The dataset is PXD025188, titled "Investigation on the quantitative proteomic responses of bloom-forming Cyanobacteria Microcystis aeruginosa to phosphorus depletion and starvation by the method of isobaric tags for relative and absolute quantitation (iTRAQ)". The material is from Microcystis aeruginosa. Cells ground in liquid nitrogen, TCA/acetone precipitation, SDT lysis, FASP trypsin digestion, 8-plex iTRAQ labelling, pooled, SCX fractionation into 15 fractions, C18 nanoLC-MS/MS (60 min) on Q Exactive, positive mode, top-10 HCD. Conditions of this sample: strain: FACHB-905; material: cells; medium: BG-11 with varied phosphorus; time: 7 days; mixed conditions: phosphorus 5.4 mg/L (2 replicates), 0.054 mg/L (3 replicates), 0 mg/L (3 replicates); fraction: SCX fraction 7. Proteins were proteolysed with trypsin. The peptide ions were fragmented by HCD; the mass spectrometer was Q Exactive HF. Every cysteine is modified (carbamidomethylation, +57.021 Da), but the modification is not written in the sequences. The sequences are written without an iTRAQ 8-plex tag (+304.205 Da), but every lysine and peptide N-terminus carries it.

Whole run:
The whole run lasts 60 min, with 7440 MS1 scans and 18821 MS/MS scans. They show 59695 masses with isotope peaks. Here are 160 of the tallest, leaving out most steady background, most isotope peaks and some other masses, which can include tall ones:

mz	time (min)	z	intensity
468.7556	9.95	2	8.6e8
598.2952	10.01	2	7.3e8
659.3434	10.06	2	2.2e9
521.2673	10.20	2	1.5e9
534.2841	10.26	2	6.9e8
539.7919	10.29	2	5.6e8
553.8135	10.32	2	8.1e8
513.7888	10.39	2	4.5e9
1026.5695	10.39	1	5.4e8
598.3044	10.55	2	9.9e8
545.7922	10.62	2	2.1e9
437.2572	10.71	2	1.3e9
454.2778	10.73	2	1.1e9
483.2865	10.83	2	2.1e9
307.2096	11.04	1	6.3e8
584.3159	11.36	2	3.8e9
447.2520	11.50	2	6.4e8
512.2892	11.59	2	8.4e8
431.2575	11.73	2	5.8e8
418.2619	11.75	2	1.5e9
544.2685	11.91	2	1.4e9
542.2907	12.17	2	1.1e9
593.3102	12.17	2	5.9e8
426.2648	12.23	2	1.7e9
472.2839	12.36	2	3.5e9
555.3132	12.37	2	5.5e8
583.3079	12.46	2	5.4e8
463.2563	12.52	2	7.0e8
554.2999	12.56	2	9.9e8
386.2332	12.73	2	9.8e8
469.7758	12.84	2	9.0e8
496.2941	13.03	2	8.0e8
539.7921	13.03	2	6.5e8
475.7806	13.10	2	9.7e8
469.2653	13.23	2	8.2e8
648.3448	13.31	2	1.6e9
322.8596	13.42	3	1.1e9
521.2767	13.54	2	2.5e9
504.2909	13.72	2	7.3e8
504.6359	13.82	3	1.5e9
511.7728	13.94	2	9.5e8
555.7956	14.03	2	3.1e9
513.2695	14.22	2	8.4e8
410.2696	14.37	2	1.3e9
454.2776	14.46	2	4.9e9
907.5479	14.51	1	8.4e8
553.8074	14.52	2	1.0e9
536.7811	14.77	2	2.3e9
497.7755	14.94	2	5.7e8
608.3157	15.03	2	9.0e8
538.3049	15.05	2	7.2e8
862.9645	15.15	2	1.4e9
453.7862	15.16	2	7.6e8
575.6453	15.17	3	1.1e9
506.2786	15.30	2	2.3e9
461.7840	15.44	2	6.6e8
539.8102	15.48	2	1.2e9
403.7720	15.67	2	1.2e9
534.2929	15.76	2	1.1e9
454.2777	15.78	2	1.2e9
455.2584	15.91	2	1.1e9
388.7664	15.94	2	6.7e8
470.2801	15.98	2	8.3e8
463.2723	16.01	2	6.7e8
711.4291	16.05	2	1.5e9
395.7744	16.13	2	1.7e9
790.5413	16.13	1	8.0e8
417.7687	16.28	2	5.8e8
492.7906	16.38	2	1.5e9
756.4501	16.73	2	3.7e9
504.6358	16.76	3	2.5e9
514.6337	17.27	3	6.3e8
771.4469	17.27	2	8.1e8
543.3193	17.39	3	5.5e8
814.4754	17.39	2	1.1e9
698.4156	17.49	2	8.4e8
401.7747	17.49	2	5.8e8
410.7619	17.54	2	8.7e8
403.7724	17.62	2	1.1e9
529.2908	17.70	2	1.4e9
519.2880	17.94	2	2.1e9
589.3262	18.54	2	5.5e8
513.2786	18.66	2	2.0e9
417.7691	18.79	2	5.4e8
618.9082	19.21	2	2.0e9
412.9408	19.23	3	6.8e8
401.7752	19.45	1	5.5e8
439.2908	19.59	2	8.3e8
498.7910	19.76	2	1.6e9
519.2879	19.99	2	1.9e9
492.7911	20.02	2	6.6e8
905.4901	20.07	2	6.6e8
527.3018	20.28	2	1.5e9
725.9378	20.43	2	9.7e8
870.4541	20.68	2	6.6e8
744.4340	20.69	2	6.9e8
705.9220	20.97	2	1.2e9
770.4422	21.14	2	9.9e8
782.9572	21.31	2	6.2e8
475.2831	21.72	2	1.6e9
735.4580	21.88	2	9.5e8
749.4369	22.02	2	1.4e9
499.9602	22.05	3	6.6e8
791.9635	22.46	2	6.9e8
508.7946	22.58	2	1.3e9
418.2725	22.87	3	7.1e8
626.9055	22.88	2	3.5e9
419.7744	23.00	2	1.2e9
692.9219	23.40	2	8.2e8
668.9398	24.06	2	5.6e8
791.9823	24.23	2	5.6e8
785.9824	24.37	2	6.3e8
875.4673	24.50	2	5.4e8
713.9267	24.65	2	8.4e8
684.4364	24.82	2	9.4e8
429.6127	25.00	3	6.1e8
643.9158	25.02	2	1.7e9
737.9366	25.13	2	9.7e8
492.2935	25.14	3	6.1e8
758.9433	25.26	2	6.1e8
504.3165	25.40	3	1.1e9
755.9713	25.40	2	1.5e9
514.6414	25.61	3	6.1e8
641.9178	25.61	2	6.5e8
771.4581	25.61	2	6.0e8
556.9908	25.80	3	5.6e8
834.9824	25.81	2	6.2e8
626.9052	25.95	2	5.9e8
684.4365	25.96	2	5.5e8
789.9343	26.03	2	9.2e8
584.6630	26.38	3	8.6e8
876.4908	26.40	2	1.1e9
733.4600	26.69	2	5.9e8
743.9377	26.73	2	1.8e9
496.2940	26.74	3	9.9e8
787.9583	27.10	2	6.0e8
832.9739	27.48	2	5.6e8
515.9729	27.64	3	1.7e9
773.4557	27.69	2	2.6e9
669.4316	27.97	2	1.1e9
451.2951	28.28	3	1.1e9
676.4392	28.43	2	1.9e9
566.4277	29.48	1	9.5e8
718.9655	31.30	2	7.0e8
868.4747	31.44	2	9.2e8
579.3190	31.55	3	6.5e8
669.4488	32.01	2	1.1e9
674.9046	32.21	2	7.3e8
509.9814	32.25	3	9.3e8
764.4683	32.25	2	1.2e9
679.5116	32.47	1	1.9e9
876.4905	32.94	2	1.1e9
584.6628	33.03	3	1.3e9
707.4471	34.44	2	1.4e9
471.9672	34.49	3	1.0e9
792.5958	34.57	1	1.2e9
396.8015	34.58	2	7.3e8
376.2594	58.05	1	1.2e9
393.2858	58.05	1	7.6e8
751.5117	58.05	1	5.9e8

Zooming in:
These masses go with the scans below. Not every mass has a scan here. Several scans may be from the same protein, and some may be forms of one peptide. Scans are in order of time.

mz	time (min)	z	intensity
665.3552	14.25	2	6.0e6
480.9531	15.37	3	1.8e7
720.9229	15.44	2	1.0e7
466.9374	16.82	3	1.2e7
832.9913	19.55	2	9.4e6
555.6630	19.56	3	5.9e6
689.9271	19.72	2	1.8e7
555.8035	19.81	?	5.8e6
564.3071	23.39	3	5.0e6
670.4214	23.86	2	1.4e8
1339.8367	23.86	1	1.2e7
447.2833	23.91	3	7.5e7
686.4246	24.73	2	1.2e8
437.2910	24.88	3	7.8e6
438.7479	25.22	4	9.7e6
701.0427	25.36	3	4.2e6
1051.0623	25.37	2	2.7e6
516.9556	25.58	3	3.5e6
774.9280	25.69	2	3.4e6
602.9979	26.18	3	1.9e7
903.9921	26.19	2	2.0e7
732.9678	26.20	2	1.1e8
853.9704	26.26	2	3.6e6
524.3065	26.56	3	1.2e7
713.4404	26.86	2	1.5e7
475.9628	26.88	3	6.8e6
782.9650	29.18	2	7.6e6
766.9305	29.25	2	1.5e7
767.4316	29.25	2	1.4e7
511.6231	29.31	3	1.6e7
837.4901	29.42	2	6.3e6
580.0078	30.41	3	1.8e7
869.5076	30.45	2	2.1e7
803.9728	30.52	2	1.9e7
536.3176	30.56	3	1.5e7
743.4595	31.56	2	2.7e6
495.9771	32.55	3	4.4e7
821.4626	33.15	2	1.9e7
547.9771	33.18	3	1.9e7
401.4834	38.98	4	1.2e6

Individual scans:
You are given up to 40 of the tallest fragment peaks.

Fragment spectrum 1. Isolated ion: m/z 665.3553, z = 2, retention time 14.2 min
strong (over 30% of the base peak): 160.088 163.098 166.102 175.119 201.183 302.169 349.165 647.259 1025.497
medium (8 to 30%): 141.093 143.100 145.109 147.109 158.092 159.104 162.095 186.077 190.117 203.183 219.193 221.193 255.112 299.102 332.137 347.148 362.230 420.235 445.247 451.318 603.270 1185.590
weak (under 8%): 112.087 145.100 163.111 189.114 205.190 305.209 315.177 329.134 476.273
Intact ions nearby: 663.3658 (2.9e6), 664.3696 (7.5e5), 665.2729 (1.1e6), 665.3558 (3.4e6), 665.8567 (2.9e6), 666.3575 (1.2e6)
Likeliest peptide: GNTTTQTFR (probable)
Source protein: Anthranilate synthase component 1 (trpE, B0JGZ9)
Peak annotations: 175.119 y1; 158.092 y1-NH3; 362.230 b1; 476.273 b2; 112.087 Imm-R-NH3

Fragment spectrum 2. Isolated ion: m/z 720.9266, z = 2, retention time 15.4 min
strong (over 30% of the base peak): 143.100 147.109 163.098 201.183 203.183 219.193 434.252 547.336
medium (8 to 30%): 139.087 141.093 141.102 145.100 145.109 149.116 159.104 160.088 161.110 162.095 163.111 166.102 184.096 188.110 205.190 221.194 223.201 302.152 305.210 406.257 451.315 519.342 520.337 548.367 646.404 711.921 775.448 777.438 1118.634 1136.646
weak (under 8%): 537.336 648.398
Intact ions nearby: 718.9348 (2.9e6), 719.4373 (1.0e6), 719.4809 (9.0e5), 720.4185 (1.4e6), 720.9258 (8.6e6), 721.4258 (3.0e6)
Likeliest peptide: EIVEAGSK (confident)
Source protein: D-3-phosphoglycerate dehydrogenase (serA, B0JX04)
Peak annotations: 434.252 b1; 547.336 b2; 646.404 b3; 775.448 b4; 305.210 intact tag; 451.315 y1; 520.337 y2-H2O; 519.342 a2; 406.257 a1; 711.921 precursor-H2O^2+; 777.438 y5-H2O; 648.398 y4-H2O

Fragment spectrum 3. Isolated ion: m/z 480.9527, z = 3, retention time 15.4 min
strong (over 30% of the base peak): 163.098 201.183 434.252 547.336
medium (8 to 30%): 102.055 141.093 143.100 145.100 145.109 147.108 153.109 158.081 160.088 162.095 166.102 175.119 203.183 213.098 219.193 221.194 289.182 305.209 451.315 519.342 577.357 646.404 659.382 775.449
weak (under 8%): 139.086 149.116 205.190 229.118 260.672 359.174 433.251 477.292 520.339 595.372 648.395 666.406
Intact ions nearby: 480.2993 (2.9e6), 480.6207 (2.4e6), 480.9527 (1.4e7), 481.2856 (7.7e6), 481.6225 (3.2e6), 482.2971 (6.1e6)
Same neutral mass as scan 2, at another charge and at about the same time. The peaks in common include that scan's b1, b2, b3, b4 and y1.
Likeliest peptide: EIVEAGSK (confident)
Source protein: D-3-phosphoglycerate dehydrogenase (serA, B0JX04)
Peak annotations: 434.252 b1; 547.336 b2; 289.182 y3-H2O^2+; 102.055 Imm-E; 646.404 b3; 451.315 y1; 577.357 y3-H2O; 305.209 intact tag; 519.342 a2; 775.449 b4; 648.395 y4-H2O; 260.672 y2-H2O^2+; 520.339 y2-H2O; 229.118 int(VE); 595.372 y3; 666.406 y4

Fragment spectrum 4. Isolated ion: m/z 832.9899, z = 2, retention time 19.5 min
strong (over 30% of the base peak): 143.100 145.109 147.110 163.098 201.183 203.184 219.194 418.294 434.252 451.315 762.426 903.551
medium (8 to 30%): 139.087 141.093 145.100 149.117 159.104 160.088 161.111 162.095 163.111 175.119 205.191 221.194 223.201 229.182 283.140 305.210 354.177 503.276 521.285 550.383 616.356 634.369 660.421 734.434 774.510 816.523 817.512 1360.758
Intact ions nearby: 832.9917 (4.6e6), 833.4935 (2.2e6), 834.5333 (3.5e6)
Likeliest peptide: ESLQPANAVK (confident)
Source protein: Uncharacterized protein (MAE_58990, B0JJ13)
Peak annotations: 762.426 b4; 451.315 y1; 434.252 b1; 903.551 y6; 521.285 b2; 305.210 intact tag; 634.369 b3; 354.177 int(PANA); 283.140 int(PAN); 616.356 b3-H2O; 734.434 a4; 550.383 y2; 503.276 b2-H2O

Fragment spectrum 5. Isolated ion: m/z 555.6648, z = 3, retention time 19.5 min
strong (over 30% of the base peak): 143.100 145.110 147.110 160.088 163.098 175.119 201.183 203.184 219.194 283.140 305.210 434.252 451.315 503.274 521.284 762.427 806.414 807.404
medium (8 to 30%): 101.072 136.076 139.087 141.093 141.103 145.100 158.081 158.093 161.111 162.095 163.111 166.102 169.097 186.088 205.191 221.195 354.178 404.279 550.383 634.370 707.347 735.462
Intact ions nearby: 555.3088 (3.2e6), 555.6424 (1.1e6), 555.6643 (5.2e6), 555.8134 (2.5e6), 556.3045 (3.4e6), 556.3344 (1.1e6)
The same neutral mass as scan 4, at another charge and at about the same time. Recurring here: that scan's b1, b2, b3, b4, y1 and y2.
Likeliest peptide: ESLQPANAVK (confident)
Source protein: Uncharacterized protein (MAE_58990, B0JJ13)
Peak annotations: 451.315 y1; 762.427 b4; 521.284 b2; 434.252 b1; 283.140 int(PAN); 503.274 b2-H2O; 305.210 intact tag; 101.072 Imm-Q; 634.370 b3; 550.383 y2; 354.178 int(PANA); 735.462 y4

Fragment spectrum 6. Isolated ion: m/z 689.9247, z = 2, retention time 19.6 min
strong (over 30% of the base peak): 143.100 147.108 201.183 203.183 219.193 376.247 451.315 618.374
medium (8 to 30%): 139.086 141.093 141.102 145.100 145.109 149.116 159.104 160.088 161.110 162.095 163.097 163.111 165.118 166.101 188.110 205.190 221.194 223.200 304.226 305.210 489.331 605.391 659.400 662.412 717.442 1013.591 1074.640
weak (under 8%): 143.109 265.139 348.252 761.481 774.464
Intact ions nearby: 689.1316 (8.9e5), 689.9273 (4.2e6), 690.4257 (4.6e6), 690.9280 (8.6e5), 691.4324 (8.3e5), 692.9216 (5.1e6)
Likeliest peptide: AIEVGPGK (probable)
Source protein: Malonyl CoA-acyl carrier protein transacylase (fabD, B0JXE1)
Peak annotations: 376.247 b1; 618.374 b3; 451.315 y1; 305.210 intact tag; 489.331 b2; 662.412 y4; 605.391 y3; 717.442 b4; 761.481 y5; 348.252 a1; 774.464 b5

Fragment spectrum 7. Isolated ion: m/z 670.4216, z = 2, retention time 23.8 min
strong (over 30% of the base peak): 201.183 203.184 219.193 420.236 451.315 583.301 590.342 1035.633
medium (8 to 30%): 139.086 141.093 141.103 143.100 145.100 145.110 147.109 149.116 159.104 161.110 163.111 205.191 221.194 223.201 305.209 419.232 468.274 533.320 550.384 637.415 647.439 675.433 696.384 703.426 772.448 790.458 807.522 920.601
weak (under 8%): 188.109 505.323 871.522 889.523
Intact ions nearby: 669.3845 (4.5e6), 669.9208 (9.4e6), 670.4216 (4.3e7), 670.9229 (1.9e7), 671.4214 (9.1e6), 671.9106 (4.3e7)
Likeliest peptide: DLGISVK (confident)
Source protein: DUF1257 domain-containing protein (MAE_26790, B0JIK3)
Peak annotations: 420.236 b1; 451.315 y1; 590.342 b3; 703.426 b4; 533.320 b2; 637.415 y3; 305.209 intact tag; 772.448 b5-H2O; 790.458 b5; 550.384 y2; 675.433 a4; 807.522 y5; 920.601 y6; 889.523 b6; 871.522 b6-H2O; 505.323 a2

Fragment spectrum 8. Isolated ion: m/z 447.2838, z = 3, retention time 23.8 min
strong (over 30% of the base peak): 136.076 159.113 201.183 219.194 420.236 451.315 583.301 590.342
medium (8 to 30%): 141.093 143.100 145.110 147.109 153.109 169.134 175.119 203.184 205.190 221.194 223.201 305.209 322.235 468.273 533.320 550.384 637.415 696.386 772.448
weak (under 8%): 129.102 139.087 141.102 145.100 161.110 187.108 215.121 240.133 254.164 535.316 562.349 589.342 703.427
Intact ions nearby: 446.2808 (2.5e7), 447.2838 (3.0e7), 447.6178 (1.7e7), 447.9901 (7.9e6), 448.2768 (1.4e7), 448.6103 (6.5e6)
The same neutral mass as scan 7, at another charge and at about the same time. Shared peaks include scan 7's b1, b2, b3, b4, y1, y2 and y3.
Likeliest peptide: DLGISVK (confident)
Source protein: DUF1257 domain-containing protein (MAE_26790, B0JIK3)
Peak annotations: 451.315 y1; 590.342 b3; 420.236 b1; 533.320 b2; 550.384 y2; 305.209 intact tag; 637.415 y3; 772.448 b5-H2O; 562.349 a3; 703.427 b4

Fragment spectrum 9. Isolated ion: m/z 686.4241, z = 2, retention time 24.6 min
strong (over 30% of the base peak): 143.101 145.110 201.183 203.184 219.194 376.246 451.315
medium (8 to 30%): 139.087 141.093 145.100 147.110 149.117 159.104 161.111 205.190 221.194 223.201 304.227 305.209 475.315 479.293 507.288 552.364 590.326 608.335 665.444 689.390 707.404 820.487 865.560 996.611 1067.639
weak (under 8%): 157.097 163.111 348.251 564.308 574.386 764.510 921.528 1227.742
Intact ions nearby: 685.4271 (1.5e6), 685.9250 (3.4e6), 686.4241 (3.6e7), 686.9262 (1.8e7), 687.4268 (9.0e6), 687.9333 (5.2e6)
Likeliest peptide: unidentified

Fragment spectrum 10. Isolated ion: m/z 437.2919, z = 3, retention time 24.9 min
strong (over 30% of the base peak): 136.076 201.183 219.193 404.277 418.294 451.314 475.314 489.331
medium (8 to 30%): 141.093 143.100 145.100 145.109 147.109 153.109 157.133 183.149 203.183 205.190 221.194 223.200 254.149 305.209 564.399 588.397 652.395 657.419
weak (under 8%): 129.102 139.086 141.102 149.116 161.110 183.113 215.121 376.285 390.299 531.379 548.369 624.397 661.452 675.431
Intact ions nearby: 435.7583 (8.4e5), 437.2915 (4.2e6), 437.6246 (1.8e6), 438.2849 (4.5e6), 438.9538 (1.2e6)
Likeliest peptide: VALSAIK (confident)
Source protein: Hydrogenase expression/formation protein (hypD, B0JKE7)
Peak annotations: 451.314 y1; 404.277 b1; 475.314 b2; 305.209 intact tag; 564.399 y2; 657.419 b4-H2O; 588.397 b3; 675.431 b4; 376.285 a1

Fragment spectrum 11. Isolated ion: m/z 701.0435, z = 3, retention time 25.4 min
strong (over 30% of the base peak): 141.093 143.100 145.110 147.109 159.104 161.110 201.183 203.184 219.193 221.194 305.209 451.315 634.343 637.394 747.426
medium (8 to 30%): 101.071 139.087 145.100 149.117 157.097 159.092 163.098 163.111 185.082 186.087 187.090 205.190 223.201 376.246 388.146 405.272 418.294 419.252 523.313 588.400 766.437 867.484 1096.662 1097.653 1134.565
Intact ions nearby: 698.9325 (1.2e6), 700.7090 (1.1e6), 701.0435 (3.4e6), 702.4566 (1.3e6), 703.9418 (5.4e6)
Likeliest peptide: NSQISGQDVTEWK at M+1 (confident)
Source protein: DUF3352 domain-containing protein (MAE_15980, B0JV86)
Peak annotations: 451.315 y1; 634.343 b3; 637.394 y2; 305.209 intact tag; 747.426 b4; 159.092 Imm-W; 419.252 b1; 388.146 int(SGQD); 1134.565 b8; 867.484 y4; 766.437 y3; 101.071 Imm-Q

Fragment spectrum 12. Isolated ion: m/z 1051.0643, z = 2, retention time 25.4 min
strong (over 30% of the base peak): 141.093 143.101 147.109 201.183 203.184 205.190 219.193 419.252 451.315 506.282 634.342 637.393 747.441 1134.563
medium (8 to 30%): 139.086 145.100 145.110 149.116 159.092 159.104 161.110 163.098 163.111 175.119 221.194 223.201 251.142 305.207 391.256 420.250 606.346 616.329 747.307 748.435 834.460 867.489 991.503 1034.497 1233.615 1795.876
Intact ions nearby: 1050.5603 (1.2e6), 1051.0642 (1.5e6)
Likeliest peptide: NSQISGQDVTEWK at M+1 (confident)
Source protein: DUF3352 domain-containing protein (MAE_15980, B0JV86)
Peak annotations: 634.342 b3; 419.252 b1; 451.315 y1; 1134.563 b8; 506.282 b2; 637.393 y2; 159.092 Imm-W; 748.435 y3-H2O; 616.329 b3-H2O; 834.460 b5; 867.489 y4; 606.346 a3; 1233.615 b9; 391.256 a1

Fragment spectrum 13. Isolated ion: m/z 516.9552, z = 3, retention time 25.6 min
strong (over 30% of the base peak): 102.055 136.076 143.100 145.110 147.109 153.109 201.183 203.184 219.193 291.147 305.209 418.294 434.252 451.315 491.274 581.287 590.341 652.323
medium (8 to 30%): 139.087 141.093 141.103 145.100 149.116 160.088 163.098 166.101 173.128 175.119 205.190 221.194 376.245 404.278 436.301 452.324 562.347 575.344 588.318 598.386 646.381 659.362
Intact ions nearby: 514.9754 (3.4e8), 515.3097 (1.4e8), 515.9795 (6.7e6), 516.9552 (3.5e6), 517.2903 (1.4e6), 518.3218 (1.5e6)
Likeliest peptide: EM[Oxidation]AVEAFK (confident)
Source protein: D-alanine--D-alanine ligase (ddl, B0JHC1)
Peak annotations: 451.315 y1; 434.252 b1; 652.323 b3; 581.287 b2; 305.209 intact tag; 102.055 Imm-E; 598.386 y2

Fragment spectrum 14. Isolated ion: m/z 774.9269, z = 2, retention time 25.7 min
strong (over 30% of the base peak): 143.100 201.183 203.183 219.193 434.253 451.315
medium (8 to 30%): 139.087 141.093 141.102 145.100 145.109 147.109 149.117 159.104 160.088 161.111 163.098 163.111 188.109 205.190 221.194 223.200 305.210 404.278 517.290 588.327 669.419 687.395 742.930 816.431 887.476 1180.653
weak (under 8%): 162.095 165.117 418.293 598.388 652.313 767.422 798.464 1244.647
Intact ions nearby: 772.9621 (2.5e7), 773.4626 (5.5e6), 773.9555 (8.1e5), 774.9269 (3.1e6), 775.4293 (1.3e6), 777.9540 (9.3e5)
Same neutral mass as scan 13, in a different charge state and at about the same time. Recurring here: scan 13's b1, y1 and y2.
Likeliest peptide: EM[Oxidation]AVEAFK (probable)
Source protein: D-alanine--D-alanine ligase (ddl, B0JHC1)
Peak annotations: 451.315 y1; 434.253 b1; 742.930 precursor-CH4SO^2+; 305.210 intact tag; 588.327 b3-CH4SO; 887.476 b6-CH4SO; 816.431 b5-CH4SO; 517.290 b2-CH4SO; 687.395 b4-CH4SO; 669.419 y3; 798.464 y4; 598.388 y2

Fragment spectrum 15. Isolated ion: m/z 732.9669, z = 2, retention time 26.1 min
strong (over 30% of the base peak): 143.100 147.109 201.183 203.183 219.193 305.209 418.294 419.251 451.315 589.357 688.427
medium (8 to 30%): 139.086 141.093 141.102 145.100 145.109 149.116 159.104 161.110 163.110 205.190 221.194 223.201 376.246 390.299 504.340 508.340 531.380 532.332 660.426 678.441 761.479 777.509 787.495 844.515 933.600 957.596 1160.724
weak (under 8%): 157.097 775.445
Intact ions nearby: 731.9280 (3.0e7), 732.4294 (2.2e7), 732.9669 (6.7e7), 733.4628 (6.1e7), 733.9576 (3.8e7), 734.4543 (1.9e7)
Likeliest peptide: NLGVVGLGK (confident)
Source protein: D-3-phosphoglycerate dehydrogenase (serA, B0JX04)
Peak annotations: 419.251 b1; 688.427 b4; 589.357 b3; 451.315 y1; 305.209 intact tag; 660.426 y4-H2O; 678.441 y4; 787.495 b5; 508.340 y2; 844.515 b6; 532.332 b2; 777.509 y5; 504.340 a2; 933.600 y7; 957.596 b7

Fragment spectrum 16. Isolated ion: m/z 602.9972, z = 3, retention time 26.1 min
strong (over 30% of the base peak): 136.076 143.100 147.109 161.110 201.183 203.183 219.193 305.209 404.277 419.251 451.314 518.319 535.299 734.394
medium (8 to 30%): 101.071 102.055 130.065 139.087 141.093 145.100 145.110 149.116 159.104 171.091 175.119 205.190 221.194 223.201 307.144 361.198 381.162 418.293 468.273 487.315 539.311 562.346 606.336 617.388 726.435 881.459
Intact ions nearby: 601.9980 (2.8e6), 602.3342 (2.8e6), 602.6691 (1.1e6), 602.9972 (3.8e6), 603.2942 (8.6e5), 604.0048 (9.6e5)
Likeliest peptide: TEAQFAEFQK (confident)
Source protein: DUF3782 domain-containing protein (MAE_39930, B0JQU6)
Peak annotations: 451.314 y1; 734.394 b4; 535.299 b2; 305.209 intact tag; 606.336 b3; 101.071 Imm-Q; 102.055 Imm-E; 562.346 y2-NH3; 726.435 y3; 881.459 b5

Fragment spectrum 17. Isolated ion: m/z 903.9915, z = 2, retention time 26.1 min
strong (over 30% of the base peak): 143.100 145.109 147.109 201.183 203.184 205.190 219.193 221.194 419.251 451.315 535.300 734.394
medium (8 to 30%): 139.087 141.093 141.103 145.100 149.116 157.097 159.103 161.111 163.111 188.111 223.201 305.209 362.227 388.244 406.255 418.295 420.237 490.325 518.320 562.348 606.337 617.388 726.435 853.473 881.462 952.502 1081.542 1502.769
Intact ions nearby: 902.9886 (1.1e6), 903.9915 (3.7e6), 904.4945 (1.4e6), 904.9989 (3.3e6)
Same neutral mass as scan 16, at another charge and at about the same time. The peaks in common include that scan's b2, b3, b4, b5, y1 and y3.
Likeliest peptide: TEAQFAEFQK (confident)
Source protein: DUF3782 domain-containing protein (MAE_39930, B0JQU6)
Peak annotations: 451.315 y1; 734.394 b4; 535.300 b2; 606.337 b3; 1081.542 b7; 305.209 intact tag; 881.462 b5; 406.255 b1; 726.435 y3; 952.502 b6; 562.348 y2-NH3

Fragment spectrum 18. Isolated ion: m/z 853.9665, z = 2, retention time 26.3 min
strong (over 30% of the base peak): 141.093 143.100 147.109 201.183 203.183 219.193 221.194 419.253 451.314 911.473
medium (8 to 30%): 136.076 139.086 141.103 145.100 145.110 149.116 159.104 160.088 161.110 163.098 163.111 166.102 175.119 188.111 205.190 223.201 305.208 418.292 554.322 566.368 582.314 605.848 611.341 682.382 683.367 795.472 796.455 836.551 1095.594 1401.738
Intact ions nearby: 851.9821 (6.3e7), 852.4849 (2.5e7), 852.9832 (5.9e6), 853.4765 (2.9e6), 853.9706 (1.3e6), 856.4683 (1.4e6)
Likeliest peptide: NYTLDIACK at M+1 (confident)
Source protein: Cytochrome P450 (MAE_48830, B0JVW2)
Peak annotations: 419.253 b1; 451.314 y1; 911.473 b5; 683.367 b3; 582.314 b2; 554.322 a2; 682.382 y3; 1095.594 b7; 611.341 y2; 795.472 y4; 796.455 b4; 136.076 Imm-Y

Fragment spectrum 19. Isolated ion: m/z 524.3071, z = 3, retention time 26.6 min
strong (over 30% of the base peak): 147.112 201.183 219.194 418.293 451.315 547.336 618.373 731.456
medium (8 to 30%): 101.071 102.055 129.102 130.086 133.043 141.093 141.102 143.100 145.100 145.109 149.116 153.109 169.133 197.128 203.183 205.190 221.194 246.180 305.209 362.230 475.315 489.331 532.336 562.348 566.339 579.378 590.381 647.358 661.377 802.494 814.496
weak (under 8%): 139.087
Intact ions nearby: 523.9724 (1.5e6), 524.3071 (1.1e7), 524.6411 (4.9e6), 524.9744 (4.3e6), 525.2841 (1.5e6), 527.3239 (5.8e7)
Likeliest peptide: IEALTCQK (confident)
Source protein: Adenylosuccinate lyase (purB, B0JKP2)
Peak annotations: 618.373 b3; 451.315 y1; 418.293 b1; 547.336 b2; 731.456 b4; 305.209 intact tag; 133.043 Imm-C(cam); 562.348 y2-NH3; 101.071 Imm-Q; 102.055 Imm-E; 579.378 y2; 814.496 b5-H2O; 590.381 a3

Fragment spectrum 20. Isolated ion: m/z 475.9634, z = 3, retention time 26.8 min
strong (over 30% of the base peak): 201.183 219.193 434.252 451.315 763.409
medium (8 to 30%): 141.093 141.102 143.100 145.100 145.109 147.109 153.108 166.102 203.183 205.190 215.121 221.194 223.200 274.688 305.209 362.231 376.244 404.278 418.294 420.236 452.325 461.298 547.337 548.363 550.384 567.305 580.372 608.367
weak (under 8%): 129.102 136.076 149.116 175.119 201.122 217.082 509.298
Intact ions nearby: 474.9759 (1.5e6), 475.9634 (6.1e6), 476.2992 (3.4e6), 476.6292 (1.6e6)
Likeliest peptide: EITDLVK (confident)
Source protein: Adenylosuccinate lyase (purB, B0JKP2)
Peak annotations: 451.315 y1; 434.252 b1; 763.409 b4; 305.209 intact tag; 547.337 b2; 550.384 y2

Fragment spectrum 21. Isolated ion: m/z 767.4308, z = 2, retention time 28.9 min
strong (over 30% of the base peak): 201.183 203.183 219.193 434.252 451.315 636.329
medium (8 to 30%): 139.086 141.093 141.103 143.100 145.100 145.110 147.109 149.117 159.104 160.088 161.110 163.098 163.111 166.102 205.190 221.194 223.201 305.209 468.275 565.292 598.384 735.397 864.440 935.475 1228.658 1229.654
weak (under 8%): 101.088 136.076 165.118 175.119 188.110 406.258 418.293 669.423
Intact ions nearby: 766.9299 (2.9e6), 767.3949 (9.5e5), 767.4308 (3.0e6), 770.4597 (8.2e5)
Likeliest peptide: EMAVEAFK at M+1 (confident)
Source protein: D-alanine--D-alanine ligase (ddl, B0JHC1)
Peak annotations: 434.252 b1; 636.329 b3; 451.315 y1; 565.292 b2; 305.209 intact tag; 864.440 b5; 735.397 b4; 935.475 b6; 598.384 y2; 669.423 y3; 406.258 a1

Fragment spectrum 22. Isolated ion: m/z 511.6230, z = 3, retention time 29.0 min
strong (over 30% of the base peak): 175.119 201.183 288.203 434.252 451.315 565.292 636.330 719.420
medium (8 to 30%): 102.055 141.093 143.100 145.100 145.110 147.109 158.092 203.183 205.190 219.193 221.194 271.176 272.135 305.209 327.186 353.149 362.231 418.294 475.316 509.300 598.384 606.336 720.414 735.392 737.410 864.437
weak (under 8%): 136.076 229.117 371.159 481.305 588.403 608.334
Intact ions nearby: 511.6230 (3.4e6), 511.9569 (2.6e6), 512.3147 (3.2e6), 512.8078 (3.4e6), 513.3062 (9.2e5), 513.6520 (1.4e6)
Against scan 14, the neutral mass is about 15.99 Da lighter. The peaks in common include that scan's b1, y1 and y2.
Likeliest peptide: EMAVEAFK (confident)
Source protein: D-alanine--D-alanine ligase (ddl, B0JHC1)
Peak annotations: 451.315 y1; 636.330 b3; 434.252 b1; 565.292 b2; 305.209 intact tag; 102.055 Imm-E; 598.384 y2; 735.392 b4; 864.437 b5; 608.334 a3

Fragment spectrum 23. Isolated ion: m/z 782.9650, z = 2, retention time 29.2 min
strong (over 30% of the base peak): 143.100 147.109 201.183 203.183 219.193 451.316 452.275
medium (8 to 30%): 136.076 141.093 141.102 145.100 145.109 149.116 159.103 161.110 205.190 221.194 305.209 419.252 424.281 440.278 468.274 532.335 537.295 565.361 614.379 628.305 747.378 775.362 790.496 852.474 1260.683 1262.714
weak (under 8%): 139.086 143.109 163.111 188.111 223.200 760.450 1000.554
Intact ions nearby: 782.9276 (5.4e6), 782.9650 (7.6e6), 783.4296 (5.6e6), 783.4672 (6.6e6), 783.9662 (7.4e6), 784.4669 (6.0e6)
Likeliest peptide: FIGTEVYK (confident)
Source protein: D-3-phosphoglycerate dehydrogenase (serA, B0JX04)
Peak annotations: 452.275 b1; 451.316 y1; 305.209 intact tag; 424.281 a1; 852.474 b5; 614.379 y2; 565.361 b2; 136.076 Imm-Y; 1000.554 y6

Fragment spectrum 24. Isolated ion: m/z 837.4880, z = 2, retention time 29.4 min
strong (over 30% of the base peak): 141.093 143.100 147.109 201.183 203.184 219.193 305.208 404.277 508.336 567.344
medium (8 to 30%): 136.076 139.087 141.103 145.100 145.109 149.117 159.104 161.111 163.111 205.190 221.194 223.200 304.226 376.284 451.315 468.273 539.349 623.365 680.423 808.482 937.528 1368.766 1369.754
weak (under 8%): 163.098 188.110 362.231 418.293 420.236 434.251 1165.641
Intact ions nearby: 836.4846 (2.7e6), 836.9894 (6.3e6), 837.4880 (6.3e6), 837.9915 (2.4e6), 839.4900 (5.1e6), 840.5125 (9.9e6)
Likeliest peptide: VYLQEIDGK at M+1 (confident)
Source protein: Bifunctional protein PyrR (pyrR, B0JUG8)
Peak annotations: 404.277 b1; 508.336 y2; 305.208 intact tag; 567.344 b2; 451.315 y1; 376.284 a1; 680.423 b3; 808.482 b4; 937.528 b5; 136.076 Imm-Y; 623.365 y3; 539.349 a2; 1165.641 b7

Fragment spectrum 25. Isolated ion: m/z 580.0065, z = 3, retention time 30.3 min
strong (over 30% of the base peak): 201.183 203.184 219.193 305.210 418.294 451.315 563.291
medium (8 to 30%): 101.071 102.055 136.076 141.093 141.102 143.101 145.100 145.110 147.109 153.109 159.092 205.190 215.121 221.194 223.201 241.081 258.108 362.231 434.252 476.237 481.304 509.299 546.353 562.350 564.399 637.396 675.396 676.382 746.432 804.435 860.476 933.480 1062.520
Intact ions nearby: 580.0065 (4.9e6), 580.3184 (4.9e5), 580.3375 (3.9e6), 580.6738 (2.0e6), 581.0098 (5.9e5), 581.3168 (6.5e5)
Likeliest peptide: LQEANLQWK (confident)
Source protein: Large ribosomal subunit protein bL28 (rpmB, B0JLJ8)
Peak annotations: 451.315 y1; 418.294 b1; 305.210 intact tag; 102.055 Imm-E; 159.092 Imm-W; 675.396 b3; 860.476 b5; 637.396 y2; 101.071 Imm-Q; 546.353 b2; 746.432 b4

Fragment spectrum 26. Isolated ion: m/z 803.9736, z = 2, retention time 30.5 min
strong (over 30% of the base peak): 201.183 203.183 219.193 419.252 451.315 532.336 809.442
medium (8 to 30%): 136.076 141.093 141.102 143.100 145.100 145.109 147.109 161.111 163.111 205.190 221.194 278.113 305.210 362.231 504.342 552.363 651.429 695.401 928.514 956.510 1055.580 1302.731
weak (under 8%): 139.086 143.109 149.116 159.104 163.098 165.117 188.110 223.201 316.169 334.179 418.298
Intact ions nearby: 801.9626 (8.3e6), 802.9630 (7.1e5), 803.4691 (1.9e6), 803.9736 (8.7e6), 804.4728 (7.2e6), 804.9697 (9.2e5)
Likeliest peptide: GGIYNFVTK (confident)
Source protein: Fe-S cluster assembly protein (sufB, B0JGC6)
Peak annotations: 419.252 b2; 809.442 b5; 532.336 b3; 451.315 y1; 956.510 b6; 504.342 a3; 552.363 y2; 362.231 b1; 305.210 intact tag; 695.401 b4; 1055.580 b7; 928.514 a6; 136.076 Imm-Y; 651.429 y3

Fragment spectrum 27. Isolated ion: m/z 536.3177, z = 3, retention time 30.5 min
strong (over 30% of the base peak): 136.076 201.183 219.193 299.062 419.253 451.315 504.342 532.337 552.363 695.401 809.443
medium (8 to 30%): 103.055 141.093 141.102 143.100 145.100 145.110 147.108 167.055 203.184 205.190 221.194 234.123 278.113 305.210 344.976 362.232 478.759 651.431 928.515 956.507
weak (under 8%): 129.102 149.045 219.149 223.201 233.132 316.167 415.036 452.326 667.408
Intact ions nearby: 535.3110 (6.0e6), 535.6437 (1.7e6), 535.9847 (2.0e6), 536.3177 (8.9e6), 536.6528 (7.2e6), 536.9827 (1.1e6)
Same neutral mass as scan 26, in a different charge state and at about the same time. The peaks in common include scan 26's b2, b3, b4, b5, b6, y1, y2 and y3.
Likeliest peptide: GGIYNFVTK (confident)
Source protein: Fe-S cluster assembly protein (sufB, B0JGC6)
Peak annotations: 136.076 Imm-Y; 532.337 b3; 809.443 b5; 552.363 y2; 419.253 b2; 451.315 y1; 504.342 a3; 695.401 b4; 278.113 int(YN); 362.232 b1; 651.431 y3; 305.210 intact tag; 956.507 b6; 928.515 a6; 667.408 a4

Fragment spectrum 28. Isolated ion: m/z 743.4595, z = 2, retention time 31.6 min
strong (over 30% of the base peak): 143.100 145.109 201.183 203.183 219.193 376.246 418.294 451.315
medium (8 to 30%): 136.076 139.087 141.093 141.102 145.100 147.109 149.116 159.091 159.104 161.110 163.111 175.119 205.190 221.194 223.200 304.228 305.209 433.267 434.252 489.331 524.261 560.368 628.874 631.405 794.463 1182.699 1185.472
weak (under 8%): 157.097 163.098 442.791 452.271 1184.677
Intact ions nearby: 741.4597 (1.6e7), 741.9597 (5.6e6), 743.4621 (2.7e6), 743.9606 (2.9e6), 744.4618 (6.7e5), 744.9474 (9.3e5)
Likeliest peptide: AIAAYLQK (confident)
Source protein: AMP-dependent synthetase and ligase (MAE_00100, B0JFN8)
Peak annotations: 376.246 b1; 451.315 y1; 305.209 intact tag; 136.076 Imm-Y; 489.331 b2; 631.405 b4; 560.368 b3; 794.463 b5

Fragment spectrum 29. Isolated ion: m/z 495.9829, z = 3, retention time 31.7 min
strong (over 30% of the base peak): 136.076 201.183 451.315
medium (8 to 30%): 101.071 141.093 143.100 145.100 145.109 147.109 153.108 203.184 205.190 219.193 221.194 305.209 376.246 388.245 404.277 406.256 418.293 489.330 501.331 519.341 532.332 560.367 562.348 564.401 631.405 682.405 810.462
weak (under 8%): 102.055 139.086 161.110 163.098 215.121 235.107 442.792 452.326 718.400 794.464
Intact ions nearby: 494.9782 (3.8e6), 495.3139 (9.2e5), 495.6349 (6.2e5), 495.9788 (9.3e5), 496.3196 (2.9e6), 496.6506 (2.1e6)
The same neutral mass as scan 28, at another charge and at about the same time. The peaks in common include scan 28's b1, b2, b3, b4, b5 and y1.
Likeliest peptide: AIAAYLQK (probable)
Source protein: AMP-dependent synthetase and ligase (MAE_00100, B0JFN8)
Peak annotations: 136.076 Imm-Y; 451.315 y1; 631.405 b4; 560.367 b3; 376.246 b1; 305.209 intact tag; 489.330 b2; 101.071 Imm-Q; 562.348 y2-NH3; 794.464 b5

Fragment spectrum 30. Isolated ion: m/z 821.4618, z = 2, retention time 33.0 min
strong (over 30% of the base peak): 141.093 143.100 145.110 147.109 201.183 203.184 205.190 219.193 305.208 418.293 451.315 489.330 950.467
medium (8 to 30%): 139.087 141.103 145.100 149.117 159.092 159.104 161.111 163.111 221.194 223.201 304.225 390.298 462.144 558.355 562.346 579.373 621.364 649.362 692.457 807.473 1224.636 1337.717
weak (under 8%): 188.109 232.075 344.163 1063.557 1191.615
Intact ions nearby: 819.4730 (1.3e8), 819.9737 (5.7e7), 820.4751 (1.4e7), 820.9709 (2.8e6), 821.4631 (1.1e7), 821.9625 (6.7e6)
Likeliest peptide: LACWDLQK (confident)
Source protein: Periplasmic protein (MAE_40910, B0JR44)
Peak annotations: 418.293 b1; 451.315 y1; 950.467 b5; 489.330 b2; 305.208 intact tag; 390.298 a1; 649.362 b3; 692.457 y3; 1224.636 y7; 562.346 y2-NH3; 462.144 int(CWD); 807.473 y4; 579.373 y2; 621.364 a3; 159.092 Imm-W; 1191.615 b7; 1063.557 b6

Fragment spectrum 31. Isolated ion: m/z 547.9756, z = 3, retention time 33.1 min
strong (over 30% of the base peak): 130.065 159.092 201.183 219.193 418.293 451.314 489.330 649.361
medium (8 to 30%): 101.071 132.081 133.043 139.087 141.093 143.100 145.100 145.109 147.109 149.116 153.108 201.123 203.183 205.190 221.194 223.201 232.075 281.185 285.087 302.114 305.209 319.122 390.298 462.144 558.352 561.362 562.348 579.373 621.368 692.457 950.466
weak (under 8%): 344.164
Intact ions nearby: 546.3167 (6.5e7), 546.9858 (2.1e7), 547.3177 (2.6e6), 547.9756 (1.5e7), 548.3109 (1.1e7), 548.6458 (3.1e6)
Same neutral mass as scan 30, at another charge and at about the same time. The peaks in common include scan 30's b1, b2, b3, b5, y1, y2 and y3.
Likeliest peptide: LACWDLQK (confident)
Source protein: Periplasmic protein (MAE_40910, B0JR44)
Peak annotations: 418.293 b1; 159.092 Imm-W; 451.314 y1; 489.330 b2; 649.361 b3; 562.348 y2-NH3; 950.466 b5; 133.043 Imm-C(cam); 305.209 intact tag; 390.298 a1; 579.373 y2; 621.368 a3; 232.075 int(AC); 462.144 int(CWD); 561.362 y2-H2O; 101.071 Imm-Q; 692.457 y3

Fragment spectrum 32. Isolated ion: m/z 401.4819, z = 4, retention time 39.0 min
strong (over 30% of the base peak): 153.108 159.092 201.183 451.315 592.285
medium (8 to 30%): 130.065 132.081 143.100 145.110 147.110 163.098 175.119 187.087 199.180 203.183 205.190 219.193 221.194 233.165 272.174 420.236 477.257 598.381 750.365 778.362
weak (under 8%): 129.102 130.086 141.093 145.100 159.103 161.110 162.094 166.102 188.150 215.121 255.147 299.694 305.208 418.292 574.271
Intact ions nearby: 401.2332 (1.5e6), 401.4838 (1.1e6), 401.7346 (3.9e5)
Likeliest peptide: DGDWIIFK at M+1 (confident)
Source protein: Periplasmic protein (MAE_40910, B0JR44)
Peak annotations: 159.092 Imm-W; 592.285 b3; 451.315 y1; 598.381 y2; 420.236 b1; 778.362 b4; 477.257 b2; 750.365 a4; 305.208 intact tag; 574.271 b3-H2O; 299.694 y2^2+

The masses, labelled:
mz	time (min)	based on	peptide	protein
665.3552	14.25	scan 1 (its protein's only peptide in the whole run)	GNTTTQTFR	trpE (rests on one peptide)
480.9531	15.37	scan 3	EIVEAGSK	serA
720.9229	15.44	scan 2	EIVEAGSK	serA
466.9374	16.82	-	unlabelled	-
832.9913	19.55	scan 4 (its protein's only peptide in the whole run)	ESLQPANAVK	Uncharacterized protein (B0JJ13) (rests on one peptide)
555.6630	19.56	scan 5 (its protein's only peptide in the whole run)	ESLQPANAVK	Uncharacterized protein (B0JJ13) (rests on one peptide)
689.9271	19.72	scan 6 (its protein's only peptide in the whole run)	AIEVGPGK	fabD (rests on one peptide)
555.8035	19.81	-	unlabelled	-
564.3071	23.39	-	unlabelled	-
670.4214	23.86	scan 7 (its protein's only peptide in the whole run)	DLGISVK	DUF1257 domain-containing protein (B0JIK3) (rests on one peptide)
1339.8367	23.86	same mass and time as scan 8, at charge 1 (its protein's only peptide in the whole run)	DLGISVK	DUF1257 domain-containing protein (B0JIK3) (rests on one peptide)
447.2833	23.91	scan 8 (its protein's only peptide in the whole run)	DLGISVK	DUF1257 domain-containing protein (B0JIK3) (rests on one peptide)
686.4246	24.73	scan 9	unlabelled	-
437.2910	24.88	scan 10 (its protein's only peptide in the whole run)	VALSAIK	hypD (rests on one peptide)
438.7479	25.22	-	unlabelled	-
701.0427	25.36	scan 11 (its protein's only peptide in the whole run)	NSQISGQDVTEWK at M+1	DUF3352 domain-containing protein (B0JV86) (rests on one peptide)
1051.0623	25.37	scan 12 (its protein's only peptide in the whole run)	NSQISGQDVTEWK at M+1	DUF3352 domain-containing protein (B0JV86) (rests on one peptide)
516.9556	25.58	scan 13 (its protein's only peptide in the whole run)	EM[Oxidation]AVEAFK	ddl (rests on one peptide)
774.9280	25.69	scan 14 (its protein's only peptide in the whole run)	EM[Oxidation]AVEAFK	ddl (rests on one peptide)
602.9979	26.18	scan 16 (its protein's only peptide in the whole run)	TEAQFAEFQK	DUF3782 domain-containing protein (B0JQU6) (rests on one peptide)
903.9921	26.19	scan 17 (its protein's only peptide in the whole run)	TEAQFAEFQK	DUF3782 domain-containing protein (B0JQU6) (rests on one peptide)
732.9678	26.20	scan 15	NLGVVGLGK	serA
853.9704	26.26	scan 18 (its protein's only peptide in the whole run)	NYTLDIACK at M+1	Cytochrome P450 (B0JVW2) (rests on one peptide)
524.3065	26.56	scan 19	IEALTCQK	purB
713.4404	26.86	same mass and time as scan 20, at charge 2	EITDLVK	purB
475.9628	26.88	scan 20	EITDLVK	purB
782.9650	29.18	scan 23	FIGTEVYK	serA
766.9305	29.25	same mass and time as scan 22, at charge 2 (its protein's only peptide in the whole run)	EMAVEAFK	ddl (rests on one peptide)
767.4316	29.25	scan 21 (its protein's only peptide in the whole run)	EMAVEAFK at M+1	ddl (rests on one peptide)
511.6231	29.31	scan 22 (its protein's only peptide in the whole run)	EMAVEAFK	ddl (rests on one peptide)
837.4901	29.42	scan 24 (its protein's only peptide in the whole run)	VYLQEIDGK at M+1	pyrR (rests on one peptide)
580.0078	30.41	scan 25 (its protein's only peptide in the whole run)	LQEANLQWK	rpmB (rests on one peptide)
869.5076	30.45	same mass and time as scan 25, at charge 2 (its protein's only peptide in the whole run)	LQEANLQWK	rpmB (rests on one peptide)
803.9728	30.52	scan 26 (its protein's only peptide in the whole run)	GGIYNFVTK	sufB (rests on one peptide)
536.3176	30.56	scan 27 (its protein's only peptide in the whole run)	GGIYNFVTK	sufB (rests on one peptide)
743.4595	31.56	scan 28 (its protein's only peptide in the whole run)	AIAAYLQK	AMP-dependent synthetase and ligase (B0JFN8) (rests on one peptide)
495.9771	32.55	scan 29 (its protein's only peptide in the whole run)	AIAAYLQK	AMP-dependent synthetase and ligase (B0JFN8) (rests on one peptide)
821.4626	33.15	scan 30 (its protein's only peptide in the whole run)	LACWDLQK	Periplasmic protein (B0JR44) (rests on one peptide)
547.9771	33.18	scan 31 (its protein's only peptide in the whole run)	LACWDLQK	Periplasmic protein (B0JR44) (rests on one peptide)
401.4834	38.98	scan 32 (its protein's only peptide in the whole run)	DGDWIIFK at M+1	Periplasmic protein (B0JR44) (rests on one peptide)

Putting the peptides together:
- Scans 2, 3, 15 and 23: 3 peptides of D-3-phosphoglycerate dehydrogenase (serA, B0JX04). These scans cover residues 56-63, 132-139 and 141-149 of its 525 residues.
- Scans 19 and 20: 2 peptides of Adenylosuccinate lyase (purB, B0JKP2). These scans cover residues 194-201 and 326-332 of its 431 residues.
- Scans 30, 31 and 32: 2 peptides of Periplasmic protein (MAE_40910, B0JR44). These scans cover residues 86-93 and 143-150 of its 200 residues.